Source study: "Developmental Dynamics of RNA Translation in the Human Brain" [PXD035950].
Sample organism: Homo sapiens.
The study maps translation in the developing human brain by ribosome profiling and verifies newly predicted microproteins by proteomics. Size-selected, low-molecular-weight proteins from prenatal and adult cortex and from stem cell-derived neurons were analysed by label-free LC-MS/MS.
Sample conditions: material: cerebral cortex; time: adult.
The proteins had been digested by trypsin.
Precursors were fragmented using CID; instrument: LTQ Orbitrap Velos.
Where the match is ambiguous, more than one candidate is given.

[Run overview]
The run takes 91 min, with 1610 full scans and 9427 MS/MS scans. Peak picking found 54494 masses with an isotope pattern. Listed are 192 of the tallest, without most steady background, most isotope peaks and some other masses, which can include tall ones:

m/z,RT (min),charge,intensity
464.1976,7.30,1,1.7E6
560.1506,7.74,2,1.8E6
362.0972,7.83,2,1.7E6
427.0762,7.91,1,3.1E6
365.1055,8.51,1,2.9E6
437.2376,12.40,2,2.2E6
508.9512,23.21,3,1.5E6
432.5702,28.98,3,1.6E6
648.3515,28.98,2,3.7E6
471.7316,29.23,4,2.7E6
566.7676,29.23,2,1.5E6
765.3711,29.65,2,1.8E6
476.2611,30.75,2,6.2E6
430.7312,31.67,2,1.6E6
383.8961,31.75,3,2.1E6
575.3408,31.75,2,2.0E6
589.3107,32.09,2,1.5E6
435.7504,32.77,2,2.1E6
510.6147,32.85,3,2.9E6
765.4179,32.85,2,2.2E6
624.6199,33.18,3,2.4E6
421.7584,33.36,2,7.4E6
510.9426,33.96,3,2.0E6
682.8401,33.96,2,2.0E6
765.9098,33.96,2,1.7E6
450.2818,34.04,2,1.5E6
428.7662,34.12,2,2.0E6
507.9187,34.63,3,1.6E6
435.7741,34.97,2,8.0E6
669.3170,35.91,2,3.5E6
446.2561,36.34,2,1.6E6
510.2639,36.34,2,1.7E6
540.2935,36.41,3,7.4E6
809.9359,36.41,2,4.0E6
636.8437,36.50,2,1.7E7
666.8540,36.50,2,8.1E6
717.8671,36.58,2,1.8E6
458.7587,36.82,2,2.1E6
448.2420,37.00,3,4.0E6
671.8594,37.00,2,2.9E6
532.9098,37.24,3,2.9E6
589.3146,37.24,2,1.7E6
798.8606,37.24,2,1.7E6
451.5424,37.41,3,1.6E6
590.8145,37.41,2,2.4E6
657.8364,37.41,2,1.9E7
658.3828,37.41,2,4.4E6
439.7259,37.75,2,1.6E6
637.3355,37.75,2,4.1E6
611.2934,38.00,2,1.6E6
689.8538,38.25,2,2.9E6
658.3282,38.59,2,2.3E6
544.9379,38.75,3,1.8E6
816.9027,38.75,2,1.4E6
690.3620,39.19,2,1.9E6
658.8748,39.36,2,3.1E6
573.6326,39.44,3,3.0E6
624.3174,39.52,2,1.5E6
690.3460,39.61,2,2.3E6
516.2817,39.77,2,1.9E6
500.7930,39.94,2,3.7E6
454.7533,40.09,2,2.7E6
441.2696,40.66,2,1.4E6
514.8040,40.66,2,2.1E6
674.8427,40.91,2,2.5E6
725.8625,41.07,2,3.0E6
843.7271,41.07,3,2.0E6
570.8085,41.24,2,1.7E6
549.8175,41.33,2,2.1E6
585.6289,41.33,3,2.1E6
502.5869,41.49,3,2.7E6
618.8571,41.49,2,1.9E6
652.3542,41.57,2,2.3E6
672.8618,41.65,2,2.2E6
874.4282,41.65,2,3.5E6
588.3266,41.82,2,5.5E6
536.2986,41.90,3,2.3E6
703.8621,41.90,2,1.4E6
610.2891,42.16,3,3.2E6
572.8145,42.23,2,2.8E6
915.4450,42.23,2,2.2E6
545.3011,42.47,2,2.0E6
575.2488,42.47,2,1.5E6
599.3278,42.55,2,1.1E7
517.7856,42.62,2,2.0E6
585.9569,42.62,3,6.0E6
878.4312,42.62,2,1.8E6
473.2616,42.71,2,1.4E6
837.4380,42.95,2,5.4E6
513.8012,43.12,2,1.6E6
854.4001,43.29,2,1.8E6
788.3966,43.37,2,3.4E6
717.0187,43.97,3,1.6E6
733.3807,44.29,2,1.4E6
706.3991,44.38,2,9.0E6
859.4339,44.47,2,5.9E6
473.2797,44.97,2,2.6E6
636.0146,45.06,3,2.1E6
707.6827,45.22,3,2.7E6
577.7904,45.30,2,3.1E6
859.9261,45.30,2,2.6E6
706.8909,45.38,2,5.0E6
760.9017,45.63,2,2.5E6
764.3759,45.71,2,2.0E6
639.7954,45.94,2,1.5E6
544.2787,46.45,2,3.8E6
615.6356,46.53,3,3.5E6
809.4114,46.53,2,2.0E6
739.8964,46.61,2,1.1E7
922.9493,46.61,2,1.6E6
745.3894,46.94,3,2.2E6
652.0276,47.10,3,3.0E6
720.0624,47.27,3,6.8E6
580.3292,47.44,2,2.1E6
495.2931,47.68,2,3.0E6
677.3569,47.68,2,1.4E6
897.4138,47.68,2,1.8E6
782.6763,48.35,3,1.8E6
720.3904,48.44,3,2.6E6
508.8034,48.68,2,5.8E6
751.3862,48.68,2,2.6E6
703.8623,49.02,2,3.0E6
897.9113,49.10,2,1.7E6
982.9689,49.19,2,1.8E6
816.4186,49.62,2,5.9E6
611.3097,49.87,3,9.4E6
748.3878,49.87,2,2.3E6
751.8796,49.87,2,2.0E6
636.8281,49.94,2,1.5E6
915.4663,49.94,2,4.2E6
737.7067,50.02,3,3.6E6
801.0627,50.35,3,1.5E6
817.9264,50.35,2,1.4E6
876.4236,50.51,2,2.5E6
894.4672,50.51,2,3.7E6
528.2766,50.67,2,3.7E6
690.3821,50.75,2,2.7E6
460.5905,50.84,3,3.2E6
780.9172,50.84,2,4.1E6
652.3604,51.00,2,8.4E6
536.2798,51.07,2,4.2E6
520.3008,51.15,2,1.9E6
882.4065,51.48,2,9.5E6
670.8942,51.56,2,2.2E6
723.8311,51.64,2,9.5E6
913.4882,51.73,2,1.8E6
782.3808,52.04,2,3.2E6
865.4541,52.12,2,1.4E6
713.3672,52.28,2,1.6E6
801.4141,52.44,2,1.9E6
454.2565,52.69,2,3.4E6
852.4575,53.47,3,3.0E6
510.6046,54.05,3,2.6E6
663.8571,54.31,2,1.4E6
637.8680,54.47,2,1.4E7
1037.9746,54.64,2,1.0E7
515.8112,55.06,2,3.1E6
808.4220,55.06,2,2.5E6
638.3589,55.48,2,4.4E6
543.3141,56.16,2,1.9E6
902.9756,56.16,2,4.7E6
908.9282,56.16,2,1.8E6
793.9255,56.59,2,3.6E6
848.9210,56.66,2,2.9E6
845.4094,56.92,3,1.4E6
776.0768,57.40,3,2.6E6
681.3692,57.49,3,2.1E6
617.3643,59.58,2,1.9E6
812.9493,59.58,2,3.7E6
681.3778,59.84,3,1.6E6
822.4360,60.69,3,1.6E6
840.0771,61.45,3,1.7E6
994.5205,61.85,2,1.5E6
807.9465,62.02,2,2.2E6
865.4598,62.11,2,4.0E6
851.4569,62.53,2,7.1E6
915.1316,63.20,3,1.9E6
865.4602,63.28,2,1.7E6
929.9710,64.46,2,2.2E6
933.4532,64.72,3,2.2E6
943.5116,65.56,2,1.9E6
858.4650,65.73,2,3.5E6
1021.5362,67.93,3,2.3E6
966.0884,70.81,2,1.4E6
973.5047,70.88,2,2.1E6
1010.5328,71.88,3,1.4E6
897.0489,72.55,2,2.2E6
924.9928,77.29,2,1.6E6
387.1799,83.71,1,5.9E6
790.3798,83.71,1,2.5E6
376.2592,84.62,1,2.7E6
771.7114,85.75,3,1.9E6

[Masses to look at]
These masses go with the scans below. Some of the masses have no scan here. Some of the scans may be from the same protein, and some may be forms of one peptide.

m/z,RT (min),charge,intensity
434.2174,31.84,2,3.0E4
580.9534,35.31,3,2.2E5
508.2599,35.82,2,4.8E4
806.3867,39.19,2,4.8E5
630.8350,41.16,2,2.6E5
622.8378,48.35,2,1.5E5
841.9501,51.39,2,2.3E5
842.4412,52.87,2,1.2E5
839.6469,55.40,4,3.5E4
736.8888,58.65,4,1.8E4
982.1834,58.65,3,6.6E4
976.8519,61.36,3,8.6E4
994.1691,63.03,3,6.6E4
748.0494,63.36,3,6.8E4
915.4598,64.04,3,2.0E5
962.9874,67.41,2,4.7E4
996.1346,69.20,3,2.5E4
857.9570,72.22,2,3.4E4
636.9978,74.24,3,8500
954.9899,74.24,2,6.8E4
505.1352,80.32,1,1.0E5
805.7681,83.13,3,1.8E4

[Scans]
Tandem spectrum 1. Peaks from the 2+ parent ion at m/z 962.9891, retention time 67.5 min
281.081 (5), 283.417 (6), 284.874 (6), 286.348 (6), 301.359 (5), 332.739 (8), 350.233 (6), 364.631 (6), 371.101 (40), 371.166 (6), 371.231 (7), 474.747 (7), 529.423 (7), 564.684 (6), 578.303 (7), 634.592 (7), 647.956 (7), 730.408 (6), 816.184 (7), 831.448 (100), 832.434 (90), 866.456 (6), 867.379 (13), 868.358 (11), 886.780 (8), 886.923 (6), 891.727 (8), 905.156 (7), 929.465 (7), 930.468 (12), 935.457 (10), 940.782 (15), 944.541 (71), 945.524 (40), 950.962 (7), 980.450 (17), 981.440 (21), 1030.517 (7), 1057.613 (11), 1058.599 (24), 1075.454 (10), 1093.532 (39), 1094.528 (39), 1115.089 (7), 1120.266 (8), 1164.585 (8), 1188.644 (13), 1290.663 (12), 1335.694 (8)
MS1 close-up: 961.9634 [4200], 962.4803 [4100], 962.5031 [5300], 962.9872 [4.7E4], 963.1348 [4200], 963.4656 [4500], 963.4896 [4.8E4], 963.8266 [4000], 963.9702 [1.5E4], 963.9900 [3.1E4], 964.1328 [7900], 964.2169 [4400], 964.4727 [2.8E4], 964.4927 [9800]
Interpretation: LAM(ox)Q(deam)EFMILPVGAANFR
ID confidence: tentative, 60%
Could also be: LAMQ(deam)EFM(ox)ILPVGAANFR (speculative, 20%)
These differ only in where the modification sits.
Assigned peaks, taking the likeliest candidate: y8 (831.448), y9 (944.541), b9 (1094.528), b8 (981.440), y11 (1188.644), b11 (1290.663), y10 (1057.613), b7 (868.358), y5 (578.303)

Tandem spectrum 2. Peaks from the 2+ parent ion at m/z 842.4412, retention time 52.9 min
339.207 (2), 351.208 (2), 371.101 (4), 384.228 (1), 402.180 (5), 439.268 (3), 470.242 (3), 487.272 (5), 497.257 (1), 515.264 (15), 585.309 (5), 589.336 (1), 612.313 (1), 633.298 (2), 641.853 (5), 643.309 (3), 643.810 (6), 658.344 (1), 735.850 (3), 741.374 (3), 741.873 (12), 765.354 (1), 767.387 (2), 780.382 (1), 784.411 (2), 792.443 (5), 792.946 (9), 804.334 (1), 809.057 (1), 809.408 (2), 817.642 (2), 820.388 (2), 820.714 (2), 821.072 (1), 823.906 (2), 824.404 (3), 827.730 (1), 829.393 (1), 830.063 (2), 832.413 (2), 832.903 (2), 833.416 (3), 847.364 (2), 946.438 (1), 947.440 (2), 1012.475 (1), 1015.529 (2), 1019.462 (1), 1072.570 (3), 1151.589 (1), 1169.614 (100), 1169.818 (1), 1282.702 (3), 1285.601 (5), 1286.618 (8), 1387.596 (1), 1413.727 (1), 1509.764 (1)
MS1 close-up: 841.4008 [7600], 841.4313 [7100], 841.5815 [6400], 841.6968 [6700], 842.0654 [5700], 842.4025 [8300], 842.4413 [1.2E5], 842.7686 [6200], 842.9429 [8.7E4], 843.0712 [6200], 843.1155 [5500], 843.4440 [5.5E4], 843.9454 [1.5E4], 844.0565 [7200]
Interpretation: GAAAMIPGPQ(deam)TVATEIR
ID confidence: good, 85%
Could also be: none
Assigned peaks: y11 (1169.614), b6 (515.264), b5 (402.180), y12^2+ (641.853), a6 (487.272), y11^2+ (585.309), y12 (1282.702), y10 (1072.570), y9 (1015.529), b16 (1509.764), y13 (1413.727), y11-H2O (1151.589), y5 (589.336), b6-H2O (497.257), b7 (612.313)

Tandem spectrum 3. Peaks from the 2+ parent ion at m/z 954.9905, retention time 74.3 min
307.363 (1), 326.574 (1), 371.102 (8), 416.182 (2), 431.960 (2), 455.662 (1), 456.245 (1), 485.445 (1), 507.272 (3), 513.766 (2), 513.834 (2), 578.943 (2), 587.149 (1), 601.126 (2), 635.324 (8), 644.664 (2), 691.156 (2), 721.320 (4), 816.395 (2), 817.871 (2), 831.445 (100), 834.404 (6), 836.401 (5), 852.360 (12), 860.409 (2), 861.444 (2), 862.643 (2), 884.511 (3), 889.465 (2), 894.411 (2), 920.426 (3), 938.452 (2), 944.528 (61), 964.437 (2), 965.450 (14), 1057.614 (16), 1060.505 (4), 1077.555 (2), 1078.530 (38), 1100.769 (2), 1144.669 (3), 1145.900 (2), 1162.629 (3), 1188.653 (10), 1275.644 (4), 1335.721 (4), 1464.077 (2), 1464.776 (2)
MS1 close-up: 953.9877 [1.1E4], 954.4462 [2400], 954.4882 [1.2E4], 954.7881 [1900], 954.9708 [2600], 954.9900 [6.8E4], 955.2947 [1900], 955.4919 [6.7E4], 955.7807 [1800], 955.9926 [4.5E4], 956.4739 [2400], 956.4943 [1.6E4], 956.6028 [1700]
Interpretation: LAMQ(deam)EFMILPVGAANFR
ID confidence: good, 95%
Could also be: none
Assigned peaks: y8 (831.445), y9 (944.528), b9 (1078.530), y10 (1057.614), b8 (965.450), b7 (852.360), y11 (1188.653), y6 (635.324), y12 (1335.721), b6 (721.320), y13 (1464.776)

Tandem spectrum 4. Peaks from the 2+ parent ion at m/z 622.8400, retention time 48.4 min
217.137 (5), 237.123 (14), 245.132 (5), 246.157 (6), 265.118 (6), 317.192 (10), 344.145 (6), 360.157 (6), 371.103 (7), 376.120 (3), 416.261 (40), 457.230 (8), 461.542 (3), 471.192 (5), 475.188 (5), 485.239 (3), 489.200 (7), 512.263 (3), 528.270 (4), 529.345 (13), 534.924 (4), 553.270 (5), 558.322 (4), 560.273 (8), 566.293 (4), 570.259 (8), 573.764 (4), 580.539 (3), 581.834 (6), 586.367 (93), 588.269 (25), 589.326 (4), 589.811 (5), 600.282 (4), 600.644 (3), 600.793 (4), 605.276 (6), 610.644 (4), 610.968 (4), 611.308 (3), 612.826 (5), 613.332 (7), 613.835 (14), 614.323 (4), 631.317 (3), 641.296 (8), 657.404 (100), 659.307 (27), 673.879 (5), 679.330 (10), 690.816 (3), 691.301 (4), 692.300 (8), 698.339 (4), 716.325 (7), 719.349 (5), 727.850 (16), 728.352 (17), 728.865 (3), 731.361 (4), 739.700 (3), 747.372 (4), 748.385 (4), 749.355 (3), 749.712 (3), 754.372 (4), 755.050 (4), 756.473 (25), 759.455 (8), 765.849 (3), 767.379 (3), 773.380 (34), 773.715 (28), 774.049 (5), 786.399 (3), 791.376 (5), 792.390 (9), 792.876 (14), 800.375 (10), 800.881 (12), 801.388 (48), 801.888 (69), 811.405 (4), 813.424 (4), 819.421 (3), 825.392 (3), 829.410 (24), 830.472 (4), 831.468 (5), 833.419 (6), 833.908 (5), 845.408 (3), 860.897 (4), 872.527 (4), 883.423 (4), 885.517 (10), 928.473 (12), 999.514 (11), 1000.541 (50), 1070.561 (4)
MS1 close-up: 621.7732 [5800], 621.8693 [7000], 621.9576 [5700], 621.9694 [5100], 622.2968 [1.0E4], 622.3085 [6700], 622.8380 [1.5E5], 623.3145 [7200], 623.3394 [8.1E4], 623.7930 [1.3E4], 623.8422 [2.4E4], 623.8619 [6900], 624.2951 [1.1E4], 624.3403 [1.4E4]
Interpretation: LMDEVAGIVAAR
ID confidence: firm, 99%
Could also be: none
Assigned peaks: y7 (657.404), y6 (586.367), y10 (1000.541), y4 (416.261), b6 (659.307), b5 (588.269), y8 (756.473), b8 (829.410), precursor-H2O^2+ (613.835), y5 (529.345), b9 (928.473), b10 (999.514), y9 (885.517), y3 (317.192), a5 (560.273), b5-H2O (570.259), b6-H2O (641.296), b7 (716.325), b4 (489.200), b3 (360.157), y2 (246.157), DEV internal (344.145), a2 (217.137), MDEV internal (475.188), b2 (245.132), b4-H2O (471.192), precursor-NH3^2+ (614.323), y11^2+ (566.293), b8-H2O (811.405), b11 (1070.561)

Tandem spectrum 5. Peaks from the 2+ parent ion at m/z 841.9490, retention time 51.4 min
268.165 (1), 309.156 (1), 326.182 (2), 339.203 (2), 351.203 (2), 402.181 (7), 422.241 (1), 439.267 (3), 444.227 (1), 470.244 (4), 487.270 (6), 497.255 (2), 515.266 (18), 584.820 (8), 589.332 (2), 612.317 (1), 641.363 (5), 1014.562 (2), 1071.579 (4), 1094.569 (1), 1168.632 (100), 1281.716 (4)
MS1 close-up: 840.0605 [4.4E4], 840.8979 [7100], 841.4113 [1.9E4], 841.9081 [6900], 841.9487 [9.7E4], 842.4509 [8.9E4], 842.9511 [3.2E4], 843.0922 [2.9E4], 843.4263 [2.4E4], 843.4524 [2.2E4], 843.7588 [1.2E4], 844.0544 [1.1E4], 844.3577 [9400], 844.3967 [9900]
Relative to scan 2, this peptide measures about 0.98 Da lighter. Recurring here: that scan's b5, b6, b7 and y5. Moved by the same mass, divided by the ion's charge: scan 2's y9 to 1014.562, y10 to 1071.579, y11 to 1168.632, y11^2+ to 584.820, y12 to 1281.716.
Interpretation: GAAAMIPGPQTVATEIR
ID confidence: good, 90%
Could also be: none
Assigned peaks: y11 (1168.632), b6 (515.266), y11^2+ (584.820), b5 (402.181), a6 (487.270), y12^2+ (641.363), y10 (1071.579), y12 (1281.716), y5 (589.332), y9 (1014.562), b6-H2O (497.255), b12 (1094.569), b7 (612.317), IPG internal (268.165)

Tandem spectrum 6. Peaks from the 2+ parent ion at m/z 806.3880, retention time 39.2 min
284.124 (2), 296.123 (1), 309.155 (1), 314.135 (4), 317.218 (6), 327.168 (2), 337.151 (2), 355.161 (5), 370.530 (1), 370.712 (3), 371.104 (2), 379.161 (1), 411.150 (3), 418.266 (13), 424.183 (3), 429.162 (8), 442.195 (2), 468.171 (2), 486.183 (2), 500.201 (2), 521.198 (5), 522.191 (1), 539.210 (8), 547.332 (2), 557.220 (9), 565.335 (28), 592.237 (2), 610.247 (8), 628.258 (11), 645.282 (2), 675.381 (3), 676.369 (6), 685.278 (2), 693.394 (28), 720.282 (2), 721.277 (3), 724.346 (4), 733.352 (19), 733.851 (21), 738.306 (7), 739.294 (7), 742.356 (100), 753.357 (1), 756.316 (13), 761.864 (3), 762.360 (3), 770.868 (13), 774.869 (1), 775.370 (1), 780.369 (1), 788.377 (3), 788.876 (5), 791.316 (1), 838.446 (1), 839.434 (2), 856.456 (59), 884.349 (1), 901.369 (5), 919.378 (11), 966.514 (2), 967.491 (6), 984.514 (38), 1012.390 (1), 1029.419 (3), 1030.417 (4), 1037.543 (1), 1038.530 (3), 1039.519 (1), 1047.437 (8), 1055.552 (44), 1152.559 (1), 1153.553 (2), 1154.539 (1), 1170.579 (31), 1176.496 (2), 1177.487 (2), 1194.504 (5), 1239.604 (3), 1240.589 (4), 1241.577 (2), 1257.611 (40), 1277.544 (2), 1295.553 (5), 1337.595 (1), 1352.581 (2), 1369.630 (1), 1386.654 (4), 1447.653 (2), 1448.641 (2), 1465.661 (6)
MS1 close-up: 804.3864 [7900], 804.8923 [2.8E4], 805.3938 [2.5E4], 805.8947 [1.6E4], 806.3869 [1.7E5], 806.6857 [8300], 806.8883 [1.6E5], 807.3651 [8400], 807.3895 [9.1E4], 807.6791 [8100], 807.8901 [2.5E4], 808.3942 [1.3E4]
Interpretation: AGPESDAQYQFTGIK
ID confidence: firm, 99%
Could also be: none
Assigned peaks: y13^2+ (742.356), y7 (856.456), y9 (1055.552), y11 (1257.611), y8 (984.514), y10 (1170.579), y5 (565.335), y6 (693.394), y13-H2O^2+ iso1 (733.851), y13-H2O^2+ (733.352), y14^2+ (770.868), y4 (418.266), b8 (756.316), b9 (919.378), b7 (628.258), b6 (557.220), b7-H2O (610.247), b6-H2O (539.210), b10 (1047.437), PESD internal (429.162), b8-NH3 (739.294), b8-H2O (738.306), y8-NH3 (967.491), y6-NH3 (676.369), y3 (317.218), b14 (1465.661), b11 (1194.504), b4 (355.161), b9-H2O (901.369), b12 (1295.553), y12 (1386.654), y11-NH3 (1240.589), PES internal (314.135), b10-NH3 (1030.417), y11-H2O (1239.604), y9-NH3 (1038.530), y14-NH3^2+ (762.360), b10-H2O (1029.419), b5-H2O (424.183), y14-H2O^2+ (761.864), y6-H2O (675.381), b5 (442.195), GPE internal (284.124), y10-NH3 (1153.553), b12-H2O (1277.544), b11-NH3 (1177.487), b14-NH3 (1448.641), a4 (327.168), b11-H2O (1176.496), b13 (1352.581), b14-H2O (1447.653), b4-H2O (337.151), PESDA internal (500.201), y7-NH3 (839.434), y7-H2O (838.446), PES-H2O internal (296.123), y9-H2O (1037.543), y10-H2O (1152.559), y12-NH3 (1369.630)

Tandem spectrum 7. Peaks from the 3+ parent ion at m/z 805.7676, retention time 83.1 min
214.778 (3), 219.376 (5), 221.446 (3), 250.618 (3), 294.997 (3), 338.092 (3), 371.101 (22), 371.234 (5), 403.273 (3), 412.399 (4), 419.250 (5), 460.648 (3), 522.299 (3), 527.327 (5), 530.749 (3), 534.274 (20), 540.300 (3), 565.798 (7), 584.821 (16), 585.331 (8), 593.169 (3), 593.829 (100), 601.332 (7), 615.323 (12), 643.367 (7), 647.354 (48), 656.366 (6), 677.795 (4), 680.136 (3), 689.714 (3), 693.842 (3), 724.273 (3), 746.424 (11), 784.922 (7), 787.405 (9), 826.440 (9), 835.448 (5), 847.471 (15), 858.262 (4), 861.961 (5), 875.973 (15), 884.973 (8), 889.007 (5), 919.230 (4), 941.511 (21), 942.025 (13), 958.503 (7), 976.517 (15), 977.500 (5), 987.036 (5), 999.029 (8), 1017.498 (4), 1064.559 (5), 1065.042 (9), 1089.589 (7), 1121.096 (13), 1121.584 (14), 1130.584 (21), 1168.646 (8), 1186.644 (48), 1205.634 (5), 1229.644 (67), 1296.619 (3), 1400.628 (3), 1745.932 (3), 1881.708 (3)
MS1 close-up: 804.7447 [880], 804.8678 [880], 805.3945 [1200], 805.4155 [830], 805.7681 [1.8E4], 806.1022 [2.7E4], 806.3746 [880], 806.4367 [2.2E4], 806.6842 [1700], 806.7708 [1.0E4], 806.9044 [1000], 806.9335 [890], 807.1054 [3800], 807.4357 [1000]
Interpretation: LSEIMEKGQ(deam)LVPLETVLDMLR
ID confidence: good, 90%
Could also be: none
Assigned peaks: y10^2+ (593.829), b11 (1229.644), y5 (647.354), y10 (1186.644), b10 (1130.584), b17^2+ (941.511), y4 (534.274), y10-H2O^2+ (584.821), y7 (847.471), y8 (976.517), b16-H2O^2+ (875.973), b20^2+ (1121.096), b11^2+ (615.323), y6 (746.424), b15-H2O^2+ (826.440), b16^2+ (884.973), y10-H2O (1168.646), b18^2+ (999.029), y9 (1089.589), b10^2+ (565.798), b14^2+ (784.922), y11^2+ (643.367), y8-H2O (958.503), b19^2+ (1064.559), b15^2+ (835.448), y17^2+ (987.036), y3 (419.250), b9 (1017.498)

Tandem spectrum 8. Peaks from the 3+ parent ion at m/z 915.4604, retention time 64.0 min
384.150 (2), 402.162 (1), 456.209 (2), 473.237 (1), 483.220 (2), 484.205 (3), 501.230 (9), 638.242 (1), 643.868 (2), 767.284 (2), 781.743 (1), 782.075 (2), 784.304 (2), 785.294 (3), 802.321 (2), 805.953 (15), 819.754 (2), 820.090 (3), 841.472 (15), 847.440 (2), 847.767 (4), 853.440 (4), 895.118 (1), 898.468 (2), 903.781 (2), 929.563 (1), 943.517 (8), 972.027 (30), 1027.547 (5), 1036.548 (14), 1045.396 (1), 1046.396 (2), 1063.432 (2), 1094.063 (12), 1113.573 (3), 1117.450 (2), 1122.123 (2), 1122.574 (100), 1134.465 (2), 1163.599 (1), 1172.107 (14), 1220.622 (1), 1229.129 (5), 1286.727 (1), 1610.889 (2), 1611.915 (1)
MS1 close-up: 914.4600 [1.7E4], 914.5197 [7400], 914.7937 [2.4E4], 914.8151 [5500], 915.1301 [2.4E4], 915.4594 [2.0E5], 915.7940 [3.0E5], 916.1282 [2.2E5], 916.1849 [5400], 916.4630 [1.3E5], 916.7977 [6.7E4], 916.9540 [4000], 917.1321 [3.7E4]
Interpretation: DATNVGDEGGFAPNILEN(deam)KEGLELLK
ID confidence: good, 85%
Could also be: none
Assigned peaks: y21^2+ (1122.574), y18^2+ (972.027), y15^2+ (841.472), y14^2+ (805.953), y19^2+ (1036.548), y22^2+ (1172.107), y20^2+ (1094.063), b5 (501.230), y17^2+ (943.517), y23^2+ (1229.129), y24^3+ (853.440), b8-NH3 (785.294), b5-NH3 (484.205), y21-H2O^2+ (1113.573), y23^3+ iso1 (820.090), b5-H2O (483.220), b8 (802.321), b11 (1063.432), b12 (1134.465), y14 (1610.889), b4-H2O (384.150), b11-NH3 (1046.396), y11^2+ (643.868), y23^3+ (819.754), b12-NH3 (1117.450), b8-H2O (784.304), y11 (1286.727), a5 (473.237), b4 (402.162), y22-NH3^2+ (1163.599), y23-NH3^2+ (1220.622), y8 (929.563)

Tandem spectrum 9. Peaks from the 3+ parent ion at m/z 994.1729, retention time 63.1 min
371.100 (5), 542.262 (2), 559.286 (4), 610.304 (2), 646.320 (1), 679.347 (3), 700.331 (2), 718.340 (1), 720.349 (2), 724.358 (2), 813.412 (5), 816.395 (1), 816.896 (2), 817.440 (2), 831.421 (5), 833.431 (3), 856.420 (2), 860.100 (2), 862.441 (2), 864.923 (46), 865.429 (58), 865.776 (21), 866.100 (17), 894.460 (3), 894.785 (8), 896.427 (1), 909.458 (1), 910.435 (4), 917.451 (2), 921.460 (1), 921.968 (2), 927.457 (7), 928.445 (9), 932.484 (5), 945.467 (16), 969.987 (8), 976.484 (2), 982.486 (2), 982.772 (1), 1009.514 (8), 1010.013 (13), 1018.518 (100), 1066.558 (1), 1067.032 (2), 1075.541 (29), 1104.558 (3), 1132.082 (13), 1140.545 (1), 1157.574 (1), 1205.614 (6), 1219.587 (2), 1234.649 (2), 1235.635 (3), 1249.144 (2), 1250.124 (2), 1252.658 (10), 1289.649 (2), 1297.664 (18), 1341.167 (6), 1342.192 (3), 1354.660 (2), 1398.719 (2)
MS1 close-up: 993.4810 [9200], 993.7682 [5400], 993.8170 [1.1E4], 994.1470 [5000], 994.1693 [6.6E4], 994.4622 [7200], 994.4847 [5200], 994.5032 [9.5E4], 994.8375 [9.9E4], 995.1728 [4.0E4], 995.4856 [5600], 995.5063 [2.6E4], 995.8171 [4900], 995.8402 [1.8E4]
Interpretation: GELSPSFLNPPLPPSIDDRDLSTEEVR
ID confidence: firm, 99%
Could also be: none
Assigned peaks: y18^2+ (1018.518), y15^2+ iso1 (865.429), y15^2+ (864.923), y19^2+ (1075.541), y23^2+ (1297.664), b9 (945.467), y20^2+ (1132.082), y18-NH3^2+ (1010.013), b12 (1252.658), b9-NH3 (928.445), y18-H2O^2+ (1009.514), y17^2+ (969.987), b9-H2O (927.457), y24^2+ (1341.167), y21^2+ (1205.614), b8 (831.421), b8-H2O (813.412), PSFLN internal (559.286), b12-NH3 (1235.635), y7 (833.431), y9 (1104.558), y10^2+ (610.304), y14^2+ iso1 (816.896), y22^2+ (1249.144), y15-NH3^2+ (856.420), y16^2+ iso1 (921.968), y19-NH3^2+ (1067.032), b24^2+ (1289.649), b7-H2O (700.331), y6 (720.349), y10 (1219.587), y12^2+ (724.358), b12-H2O (1234.649), b7 (718.340), y16^2+ (921.460), y14^2+ (816.395)

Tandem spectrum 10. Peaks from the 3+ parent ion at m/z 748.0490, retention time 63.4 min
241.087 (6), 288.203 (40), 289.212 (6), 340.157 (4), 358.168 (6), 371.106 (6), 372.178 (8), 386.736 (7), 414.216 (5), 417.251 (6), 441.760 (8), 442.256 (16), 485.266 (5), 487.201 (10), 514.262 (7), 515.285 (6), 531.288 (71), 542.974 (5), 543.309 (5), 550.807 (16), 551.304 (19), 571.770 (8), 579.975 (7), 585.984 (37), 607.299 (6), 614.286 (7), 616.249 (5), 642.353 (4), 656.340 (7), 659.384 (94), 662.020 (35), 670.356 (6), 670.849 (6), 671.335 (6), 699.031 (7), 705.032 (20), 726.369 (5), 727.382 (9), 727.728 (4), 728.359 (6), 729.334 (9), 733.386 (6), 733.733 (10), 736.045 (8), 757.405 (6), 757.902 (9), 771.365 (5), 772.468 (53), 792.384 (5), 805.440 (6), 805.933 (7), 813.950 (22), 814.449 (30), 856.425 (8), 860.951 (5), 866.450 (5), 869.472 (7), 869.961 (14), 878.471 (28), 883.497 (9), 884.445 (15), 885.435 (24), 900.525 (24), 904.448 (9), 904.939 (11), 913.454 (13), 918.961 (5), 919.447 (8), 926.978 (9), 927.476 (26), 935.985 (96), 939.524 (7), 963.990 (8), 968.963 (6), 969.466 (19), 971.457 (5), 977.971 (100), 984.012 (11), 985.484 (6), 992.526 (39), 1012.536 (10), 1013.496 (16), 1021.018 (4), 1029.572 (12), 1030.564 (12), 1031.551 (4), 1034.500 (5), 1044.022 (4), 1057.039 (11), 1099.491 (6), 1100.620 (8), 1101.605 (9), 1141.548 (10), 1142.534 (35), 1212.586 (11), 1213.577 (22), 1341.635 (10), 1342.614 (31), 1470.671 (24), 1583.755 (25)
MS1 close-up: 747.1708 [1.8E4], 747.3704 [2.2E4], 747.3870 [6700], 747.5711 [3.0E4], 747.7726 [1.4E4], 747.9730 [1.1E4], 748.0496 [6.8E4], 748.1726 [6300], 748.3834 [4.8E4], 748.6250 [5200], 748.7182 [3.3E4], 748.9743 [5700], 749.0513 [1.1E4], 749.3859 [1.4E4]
Interpretation: unknown

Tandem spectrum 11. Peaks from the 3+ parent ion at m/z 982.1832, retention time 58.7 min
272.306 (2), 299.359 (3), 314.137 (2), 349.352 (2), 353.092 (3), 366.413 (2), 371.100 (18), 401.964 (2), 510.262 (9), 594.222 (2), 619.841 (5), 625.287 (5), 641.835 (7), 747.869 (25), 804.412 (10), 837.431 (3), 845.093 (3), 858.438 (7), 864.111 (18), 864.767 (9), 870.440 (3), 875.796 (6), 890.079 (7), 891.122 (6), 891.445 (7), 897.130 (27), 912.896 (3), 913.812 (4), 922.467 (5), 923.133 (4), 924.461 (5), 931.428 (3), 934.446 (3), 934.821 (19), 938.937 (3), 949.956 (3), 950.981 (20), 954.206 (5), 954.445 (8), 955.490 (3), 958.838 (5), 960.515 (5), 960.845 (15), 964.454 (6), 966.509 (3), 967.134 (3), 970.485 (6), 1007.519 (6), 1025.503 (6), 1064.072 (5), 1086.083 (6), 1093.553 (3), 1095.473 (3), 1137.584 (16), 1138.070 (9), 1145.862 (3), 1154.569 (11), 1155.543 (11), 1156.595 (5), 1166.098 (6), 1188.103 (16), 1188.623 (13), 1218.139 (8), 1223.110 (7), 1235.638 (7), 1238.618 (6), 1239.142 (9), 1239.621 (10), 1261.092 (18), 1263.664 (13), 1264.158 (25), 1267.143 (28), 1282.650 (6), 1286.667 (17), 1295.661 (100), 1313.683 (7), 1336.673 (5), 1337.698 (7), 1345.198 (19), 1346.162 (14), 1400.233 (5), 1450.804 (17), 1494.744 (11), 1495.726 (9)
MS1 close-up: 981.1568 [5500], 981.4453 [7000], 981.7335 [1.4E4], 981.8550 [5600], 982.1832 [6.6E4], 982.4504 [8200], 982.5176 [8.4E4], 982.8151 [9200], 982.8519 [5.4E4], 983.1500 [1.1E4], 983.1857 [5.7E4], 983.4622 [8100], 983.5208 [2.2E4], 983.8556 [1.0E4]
Interpretation: AALVGGTTM(ox)IIGHVLPDKETSLVDAYEK
ID confidence: firm, 99%
Could also be: none
Assigned peaks: y24^2+ (1295.661), y23^2+ (1267.143), y25^3+ (897.130), y13^2+ (747.869), y17^2+ (950.981), y25^2+ (1345.198), y26^3+ (934.821), b15 (1450.804), y24-H2O^2+ (1286.667), y20^2+ (1137.584), y21^2+ (1188.103), precursor-CH4SO^3+ (960.845), y13 (1494.744), y10 (1154.569), y14^2+ (804.412), y4 (510.262), b24^2+ (1218.139), y11^2+ (641.835), b14 (1337.698), y22^2+ (1238.618), y18^2+ (1007.519), y9 (1025.503), y11 (1282.650), b19^2+ (960.515), y19^2+ (1064.072), b13^2+ (619.841), y16^2+ (922.467), y5 (625.287), y25-NH3^2+ (1336.673), y8 (924.461), y7 (837.431)

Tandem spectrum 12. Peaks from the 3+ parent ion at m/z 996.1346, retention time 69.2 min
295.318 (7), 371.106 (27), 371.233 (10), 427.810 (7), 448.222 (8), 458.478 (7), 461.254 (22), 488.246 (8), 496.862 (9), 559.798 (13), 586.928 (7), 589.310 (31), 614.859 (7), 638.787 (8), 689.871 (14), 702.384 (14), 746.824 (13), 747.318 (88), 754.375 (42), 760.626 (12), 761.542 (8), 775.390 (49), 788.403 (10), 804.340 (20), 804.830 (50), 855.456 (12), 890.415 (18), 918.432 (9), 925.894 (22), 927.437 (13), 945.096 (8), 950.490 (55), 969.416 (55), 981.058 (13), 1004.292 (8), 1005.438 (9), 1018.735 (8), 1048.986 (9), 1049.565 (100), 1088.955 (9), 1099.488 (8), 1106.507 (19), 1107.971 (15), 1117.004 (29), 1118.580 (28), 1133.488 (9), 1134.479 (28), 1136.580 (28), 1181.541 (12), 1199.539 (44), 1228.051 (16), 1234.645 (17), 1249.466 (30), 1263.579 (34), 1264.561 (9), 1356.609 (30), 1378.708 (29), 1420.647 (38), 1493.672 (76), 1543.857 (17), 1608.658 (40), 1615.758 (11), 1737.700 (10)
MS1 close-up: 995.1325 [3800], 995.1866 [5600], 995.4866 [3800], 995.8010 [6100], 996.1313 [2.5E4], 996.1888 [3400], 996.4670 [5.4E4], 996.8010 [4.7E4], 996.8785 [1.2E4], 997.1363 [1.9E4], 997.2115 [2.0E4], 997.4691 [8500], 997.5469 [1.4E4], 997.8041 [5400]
Interpretation: SFIKDYPVVSIEDPFDQ(deam)DDWGAWQK
ID confidence: good, 95%
Could also be: none
Assigned peaks: b9 (1049.565), y12^2+ (747.318), b8 (950.490), y16^2+ (969.416), y13^2+ (804.830), y6 (775.390), b20^2+ (1199.539), b6 (754.375), y13 (1608.658), b24^2+ (1420.647), b22^2+ (1263.579), y5 (589.310), b23^2+ (1356.609), y19^2+ (1117.004), b12 (1378.708), b10 (1136.580), b10-H2O (1118.580), y9 (1134.479), y15^2+ (925.894), y3 (461.254), b19^2+ (1106.507), y7 (890.415), b21^2+ (1228.051), b12^2+ (689.871), b10-H2O^2+ (559.798), y14 (1737.700), y8 (1005.438), b16-NH3^2+ (918.432), b18^2+ (1048.986)

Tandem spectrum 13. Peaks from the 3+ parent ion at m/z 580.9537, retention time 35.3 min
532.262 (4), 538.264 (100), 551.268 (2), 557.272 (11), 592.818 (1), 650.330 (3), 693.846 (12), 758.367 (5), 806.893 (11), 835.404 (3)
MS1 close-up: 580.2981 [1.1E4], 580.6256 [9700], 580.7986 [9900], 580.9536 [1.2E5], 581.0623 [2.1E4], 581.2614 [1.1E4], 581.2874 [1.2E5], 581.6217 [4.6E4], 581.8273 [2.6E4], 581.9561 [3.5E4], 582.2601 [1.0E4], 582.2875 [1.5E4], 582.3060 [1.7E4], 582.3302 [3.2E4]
Interpretation: AGPESDAQYQ(deam)FTGIKK
ID confidence: tentative, 40%
Could also be: AGPESDAQ(deam)YQFTGIKK (tentative, 40%)
These differ only in where the modification sits.
Assigned peaks, taking the likeliest candidate: y14^3+ (538.264), y12^2+ (693.846), y15^3+ (557.272), y14^2+ (806.893), y13^2+ (758.367), y11^2+ (650.330), y15^2+ (835.404), y10^2+ (592.818)

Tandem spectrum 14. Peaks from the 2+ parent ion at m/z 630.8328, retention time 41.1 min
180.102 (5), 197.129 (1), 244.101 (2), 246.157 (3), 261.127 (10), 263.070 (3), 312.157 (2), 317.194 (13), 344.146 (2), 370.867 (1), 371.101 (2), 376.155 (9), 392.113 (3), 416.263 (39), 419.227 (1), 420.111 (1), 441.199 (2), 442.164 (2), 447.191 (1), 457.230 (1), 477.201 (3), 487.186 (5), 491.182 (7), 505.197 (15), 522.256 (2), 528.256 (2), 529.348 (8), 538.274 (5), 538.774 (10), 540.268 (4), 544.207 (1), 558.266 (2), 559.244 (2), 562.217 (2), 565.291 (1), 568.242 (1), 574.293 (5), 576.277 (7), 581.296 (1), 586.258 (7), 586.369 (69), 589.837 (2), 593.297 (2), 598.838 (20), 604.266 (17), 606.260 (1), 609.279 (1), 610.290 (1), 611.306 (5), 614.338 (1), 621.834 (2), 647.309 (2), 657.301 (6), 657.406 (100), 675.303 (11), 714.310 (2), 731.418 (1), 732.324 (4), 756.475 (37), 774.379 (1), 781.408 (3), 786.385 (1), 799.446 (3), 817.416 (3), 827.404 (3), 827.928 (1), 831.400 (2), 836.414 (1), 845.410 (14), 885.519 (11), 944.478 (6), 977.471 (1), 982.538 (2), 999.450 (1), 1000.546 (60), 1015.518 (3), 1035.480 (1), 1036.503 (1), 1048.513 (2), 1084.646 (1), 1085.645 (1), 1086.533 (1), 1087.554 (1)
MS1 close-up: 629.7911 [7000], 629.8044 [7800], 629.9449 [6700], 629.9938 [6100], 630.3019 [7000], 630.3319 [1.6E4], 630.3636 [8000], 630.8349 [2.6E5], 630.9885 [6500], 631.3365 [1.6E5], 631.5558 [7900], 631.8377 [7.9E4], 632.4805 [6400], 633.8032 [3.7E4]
Relative to scan 4, the neutral mass is about 15.99 Da heavier. Shared peaks include that scan's y3, y4, y5, y6, y7, y8, y9 and y10. Shifted by that mass: that scan's b4 to 505.197, b5 to 604.266, b6 to 675.303, b7 to 732.324, b8 to 845.410.
Interpretation: LM(ox)DEVAGIVAAR
ID confidence: firm, 99%
Could also be: none
Assigned peaks: y7 (657.406), y6 (586.369), y10 (1000.546), y4 (416.263), y8 (756.475), precursor-CH4SO^2+ (598.838), b5 (604.266), b4 (505.197), b8 (845.410), y3 (317.194), y9 (885.519), b6 (675.303), b2 (261.127), b3 (376.155), y5 (529.348), M(ox)DEV internal (491.182), b5-H2O (586.258), b9 (944.478), y11^2+ (574.293), b6-CH4SO (611.306), b4-H2O (487.186), b5-CH4SO (540.268), b7 (732.324), M(ox)DE internal (392.113), y2 (246.157), M(ox)D internal (263.070), a8 (817.416), b8-H2O (827.404), a4 (477.201), b10 (1015.518), b8-CH4SO (781.408), DEV internal (344.146), a6 (647.309), b4-CH4SO (441.199), b7-H2O (714.310), b3-CH4SO (312.157), y10-H2O (982.538), precursor-H2O^2+ (621.834), b2-CH4SO (197.129), y11-H2O^2+ (565.291)

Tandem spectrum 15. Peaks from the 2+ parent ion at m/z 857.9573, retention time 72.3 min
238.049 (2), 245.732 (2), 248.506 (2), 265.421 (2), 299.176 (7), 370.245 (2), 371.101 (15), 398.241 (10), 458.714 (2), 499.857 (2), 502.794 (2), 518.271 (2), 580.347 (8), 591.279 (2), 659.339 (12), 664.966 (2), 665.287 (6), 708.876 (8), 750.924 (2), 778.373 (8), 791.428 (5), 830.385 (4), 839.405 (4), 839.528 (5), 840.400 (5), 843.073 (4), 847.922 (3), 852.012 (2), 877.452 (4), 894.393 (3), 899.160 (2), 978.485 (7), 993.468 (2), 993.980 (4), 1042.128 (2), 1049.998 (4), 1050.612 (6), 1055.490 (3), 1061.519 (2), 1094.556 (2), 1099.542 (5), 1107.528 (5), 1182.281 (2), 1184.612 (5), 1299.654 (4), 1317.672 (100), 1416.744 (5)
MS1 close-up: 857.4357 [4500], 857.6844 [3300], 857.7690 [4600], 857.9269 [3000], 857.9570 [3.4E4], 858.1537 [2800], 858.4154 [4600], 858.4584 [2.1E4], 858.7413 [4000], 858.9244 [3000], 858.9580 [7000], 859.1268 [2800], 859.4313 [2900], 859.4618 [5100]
Interpretation: GQLVPLETVLDM(ox)LRD
ID confidence: firm, 99%
Could also be: none
Assigned peaks: y11 (1317.672), y11^2+ (659.339), b4 (398.241), y6 (778.373), y12^2+ (708.876), b3 (299.176), y8 (978.485), b10 (1050.612), y5 (665.287), y9 (1107.528), b14^2+ (791.428), y12 (1416.744), y7 (877.452), y11-H2O (1299.654), a4 (370.245)

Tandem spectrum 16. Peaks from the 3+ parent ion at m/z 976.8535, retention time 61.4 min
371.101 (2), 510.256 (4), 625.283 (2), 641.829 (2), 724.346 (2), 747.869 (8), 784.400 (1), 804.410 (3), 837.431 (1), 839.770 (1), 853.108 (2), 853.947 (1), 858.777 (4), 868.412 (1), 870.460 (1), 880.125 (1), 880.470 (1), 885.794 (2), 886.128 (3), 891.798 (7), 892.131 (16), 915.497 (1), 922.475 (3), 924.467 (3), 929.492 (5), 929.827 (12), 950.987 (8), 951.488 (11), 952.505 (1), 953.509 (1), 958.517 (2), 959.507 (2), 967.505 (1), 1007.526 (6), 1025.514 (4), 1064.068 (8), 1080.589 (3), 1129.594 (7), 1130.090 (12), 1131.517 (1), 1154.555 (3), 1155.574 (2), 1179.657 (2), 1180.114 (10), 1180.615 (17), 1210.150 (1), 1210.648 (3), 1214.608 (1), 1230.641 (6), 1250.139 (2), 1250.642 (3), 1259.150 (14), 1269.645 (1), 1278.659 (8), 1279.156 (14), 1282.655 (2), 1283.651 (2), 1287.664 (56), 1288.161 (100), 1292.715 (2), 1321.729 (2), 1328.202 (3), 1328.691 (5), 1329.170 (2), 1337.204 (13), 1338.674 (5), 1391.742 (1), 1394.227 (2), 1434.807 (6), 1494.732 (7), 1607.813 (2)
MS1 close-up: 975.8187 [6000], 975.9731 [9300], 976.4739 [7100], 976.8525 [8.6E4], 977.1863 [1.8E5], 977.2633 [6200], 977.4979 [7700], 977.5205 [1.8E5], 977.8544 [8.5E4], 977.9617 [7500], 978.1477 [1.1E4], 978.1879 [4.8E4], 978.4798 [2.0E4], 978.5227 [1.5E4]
Relative to scan 11, this peptide measures about 15.99 Da lighter. Recurring here: that scan's y11^2+, y13, y13^2+, y14^2+, y16^2+, y17^2+, y18^2+ and y19^2+. Shifted by that mass, divided by the ion's charge: scan 11's b14 to 1321.729, b15 to 1434.807, b24^2+ to 1210.150, y20^2+ to 1129.594, y21^2+ to 1180.114.
Interpretation: AALVGGTTMIIGHVLPDKETSLVDAYEK
ID confidence: firm, 99%
Could also be: none
Assigned peaks: y24^2+ iso1 (1288.161), y24^2+ (1287.664), y21^2+ iso1 (1180.615), y25^3+ iso1 (892.131), y23^2+ (1259.150), y24-NH3^2+ (1279.156), y25^2+ (1337.204), y20^2+ iso1 (1130.090), y26^3+ iso1 (929.827), y17^2+ iso1 (951.488), y21^2+ (1180.114), y13^2+ (747.869), y19^2+ (1064.068), y17^2+ (950.987), y24-H2O^2+ (1278.659), y25^3+ (891.798), y20^2+ (1129.594), y13 (1494.732), y18^2+ (1007.526), y22^2+ (1230.641), b15 (1434.807), y26^3+ (929.492), y25-NH3^2+ (1328.691), y4 (510.256), y9 (1025.514), y10 (1154.555), y16^2+ (922.475), y23-NH3^2+ (1250.642), y8 (924.467), b24^2+ iso1 (1210.648), y25-H2O^2+ (1328.202), y14^2+ (804.410), y5 (625.283), y6 (724.346), y14 (1607.813), y11^2+ (641.829), y11 iso1 (1283.651), y11 (1282.655), y23-H2O^2+ (1250.139), b14 (1321.729), y7 (837.431), b24^2+ (1210.150), b10 (915.497), y15^2+ (853.947), b9-H2O (784.400)

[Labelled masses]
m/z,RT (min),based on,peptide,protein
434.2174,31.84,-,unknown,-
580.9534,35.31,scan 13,AGPESDAQYQ(deam)FTGIKK (site uncertain),ATP5MK
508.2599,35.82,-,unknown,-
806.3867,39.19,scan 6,AGPESDAQYQFTGIK,ATP5MK
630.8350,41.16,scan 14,LM(ox)DEVAGIVAAR,ACOT7
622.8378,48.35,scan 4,LMDEVAGIVAAR,ACOT7
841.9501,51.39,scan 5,GAAAMIPGPQTVATEIR,EPB41L1
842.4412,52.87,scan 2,GAAAMIPGPQ(deam)TVATEIR,EPB41L1
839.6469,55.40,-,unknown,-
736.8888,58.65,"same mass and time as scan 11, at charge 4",AALVGGTTM(ox)IIGHVLPDKETSLVDAYEK,DPYSL5
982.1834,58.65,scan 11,AALVGGTTM(ox)IIGHVLPDKETSLVDAYEK,DPYSL5
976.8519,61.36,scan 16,AALVGGTTMIIGHVLPDKETSLVDAYEK,DPYSL5
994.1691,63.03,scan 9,GELSPSFLNPPLPPSIDDRDLSTEEVR,MAP1A
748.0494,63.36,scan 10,unknown,-
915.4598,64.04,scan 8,DATNVGDEGGFAPNILEN(deam)KEGLELLK,ENO1
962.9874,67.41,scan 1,LAM(ox)Q(deam)EFMILPVGAANFR (uncertain),"ENO1, if the peptide is right"
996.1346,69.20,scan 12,SFIKDYPVVSIEDPFDQ(deam)DDWGAWQK,ENO1
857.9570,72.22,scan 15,GQLVPLETVLDM(ox)LRD,AK1
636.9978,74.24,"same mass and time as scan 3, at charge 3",LAMQ(deam)EFMILPVGAANFR,ENO1
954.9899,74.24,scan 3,LAMQ(deam)EFMILPVGAANFR,ENO1
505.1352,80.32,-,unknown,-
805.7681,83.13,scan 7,LSEIMEKGQ(deam)LVPLETVLDMLR,AK1

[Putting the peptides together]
- Scans 3, 8 and 12: 3 peptides of Alpha-enolase (ENO1, P06733). These scans cover residues 163-179, 203-228 and 282-306 of its 434 residues. Scan 1 may belong here too.
- Scans 6 and 13: 2 peptides of ATP synthase F(0) complex subunit k, mitochondrial (ATP5MK, Q96IX5). These scans cover residues 2-17 of its 58 residues.
- Scans 7 and 15: 2 peptides of Adenylate kinase isoenzyme 1 (AK1, P00568). These scans cover residues 57-78 of its 194 residues.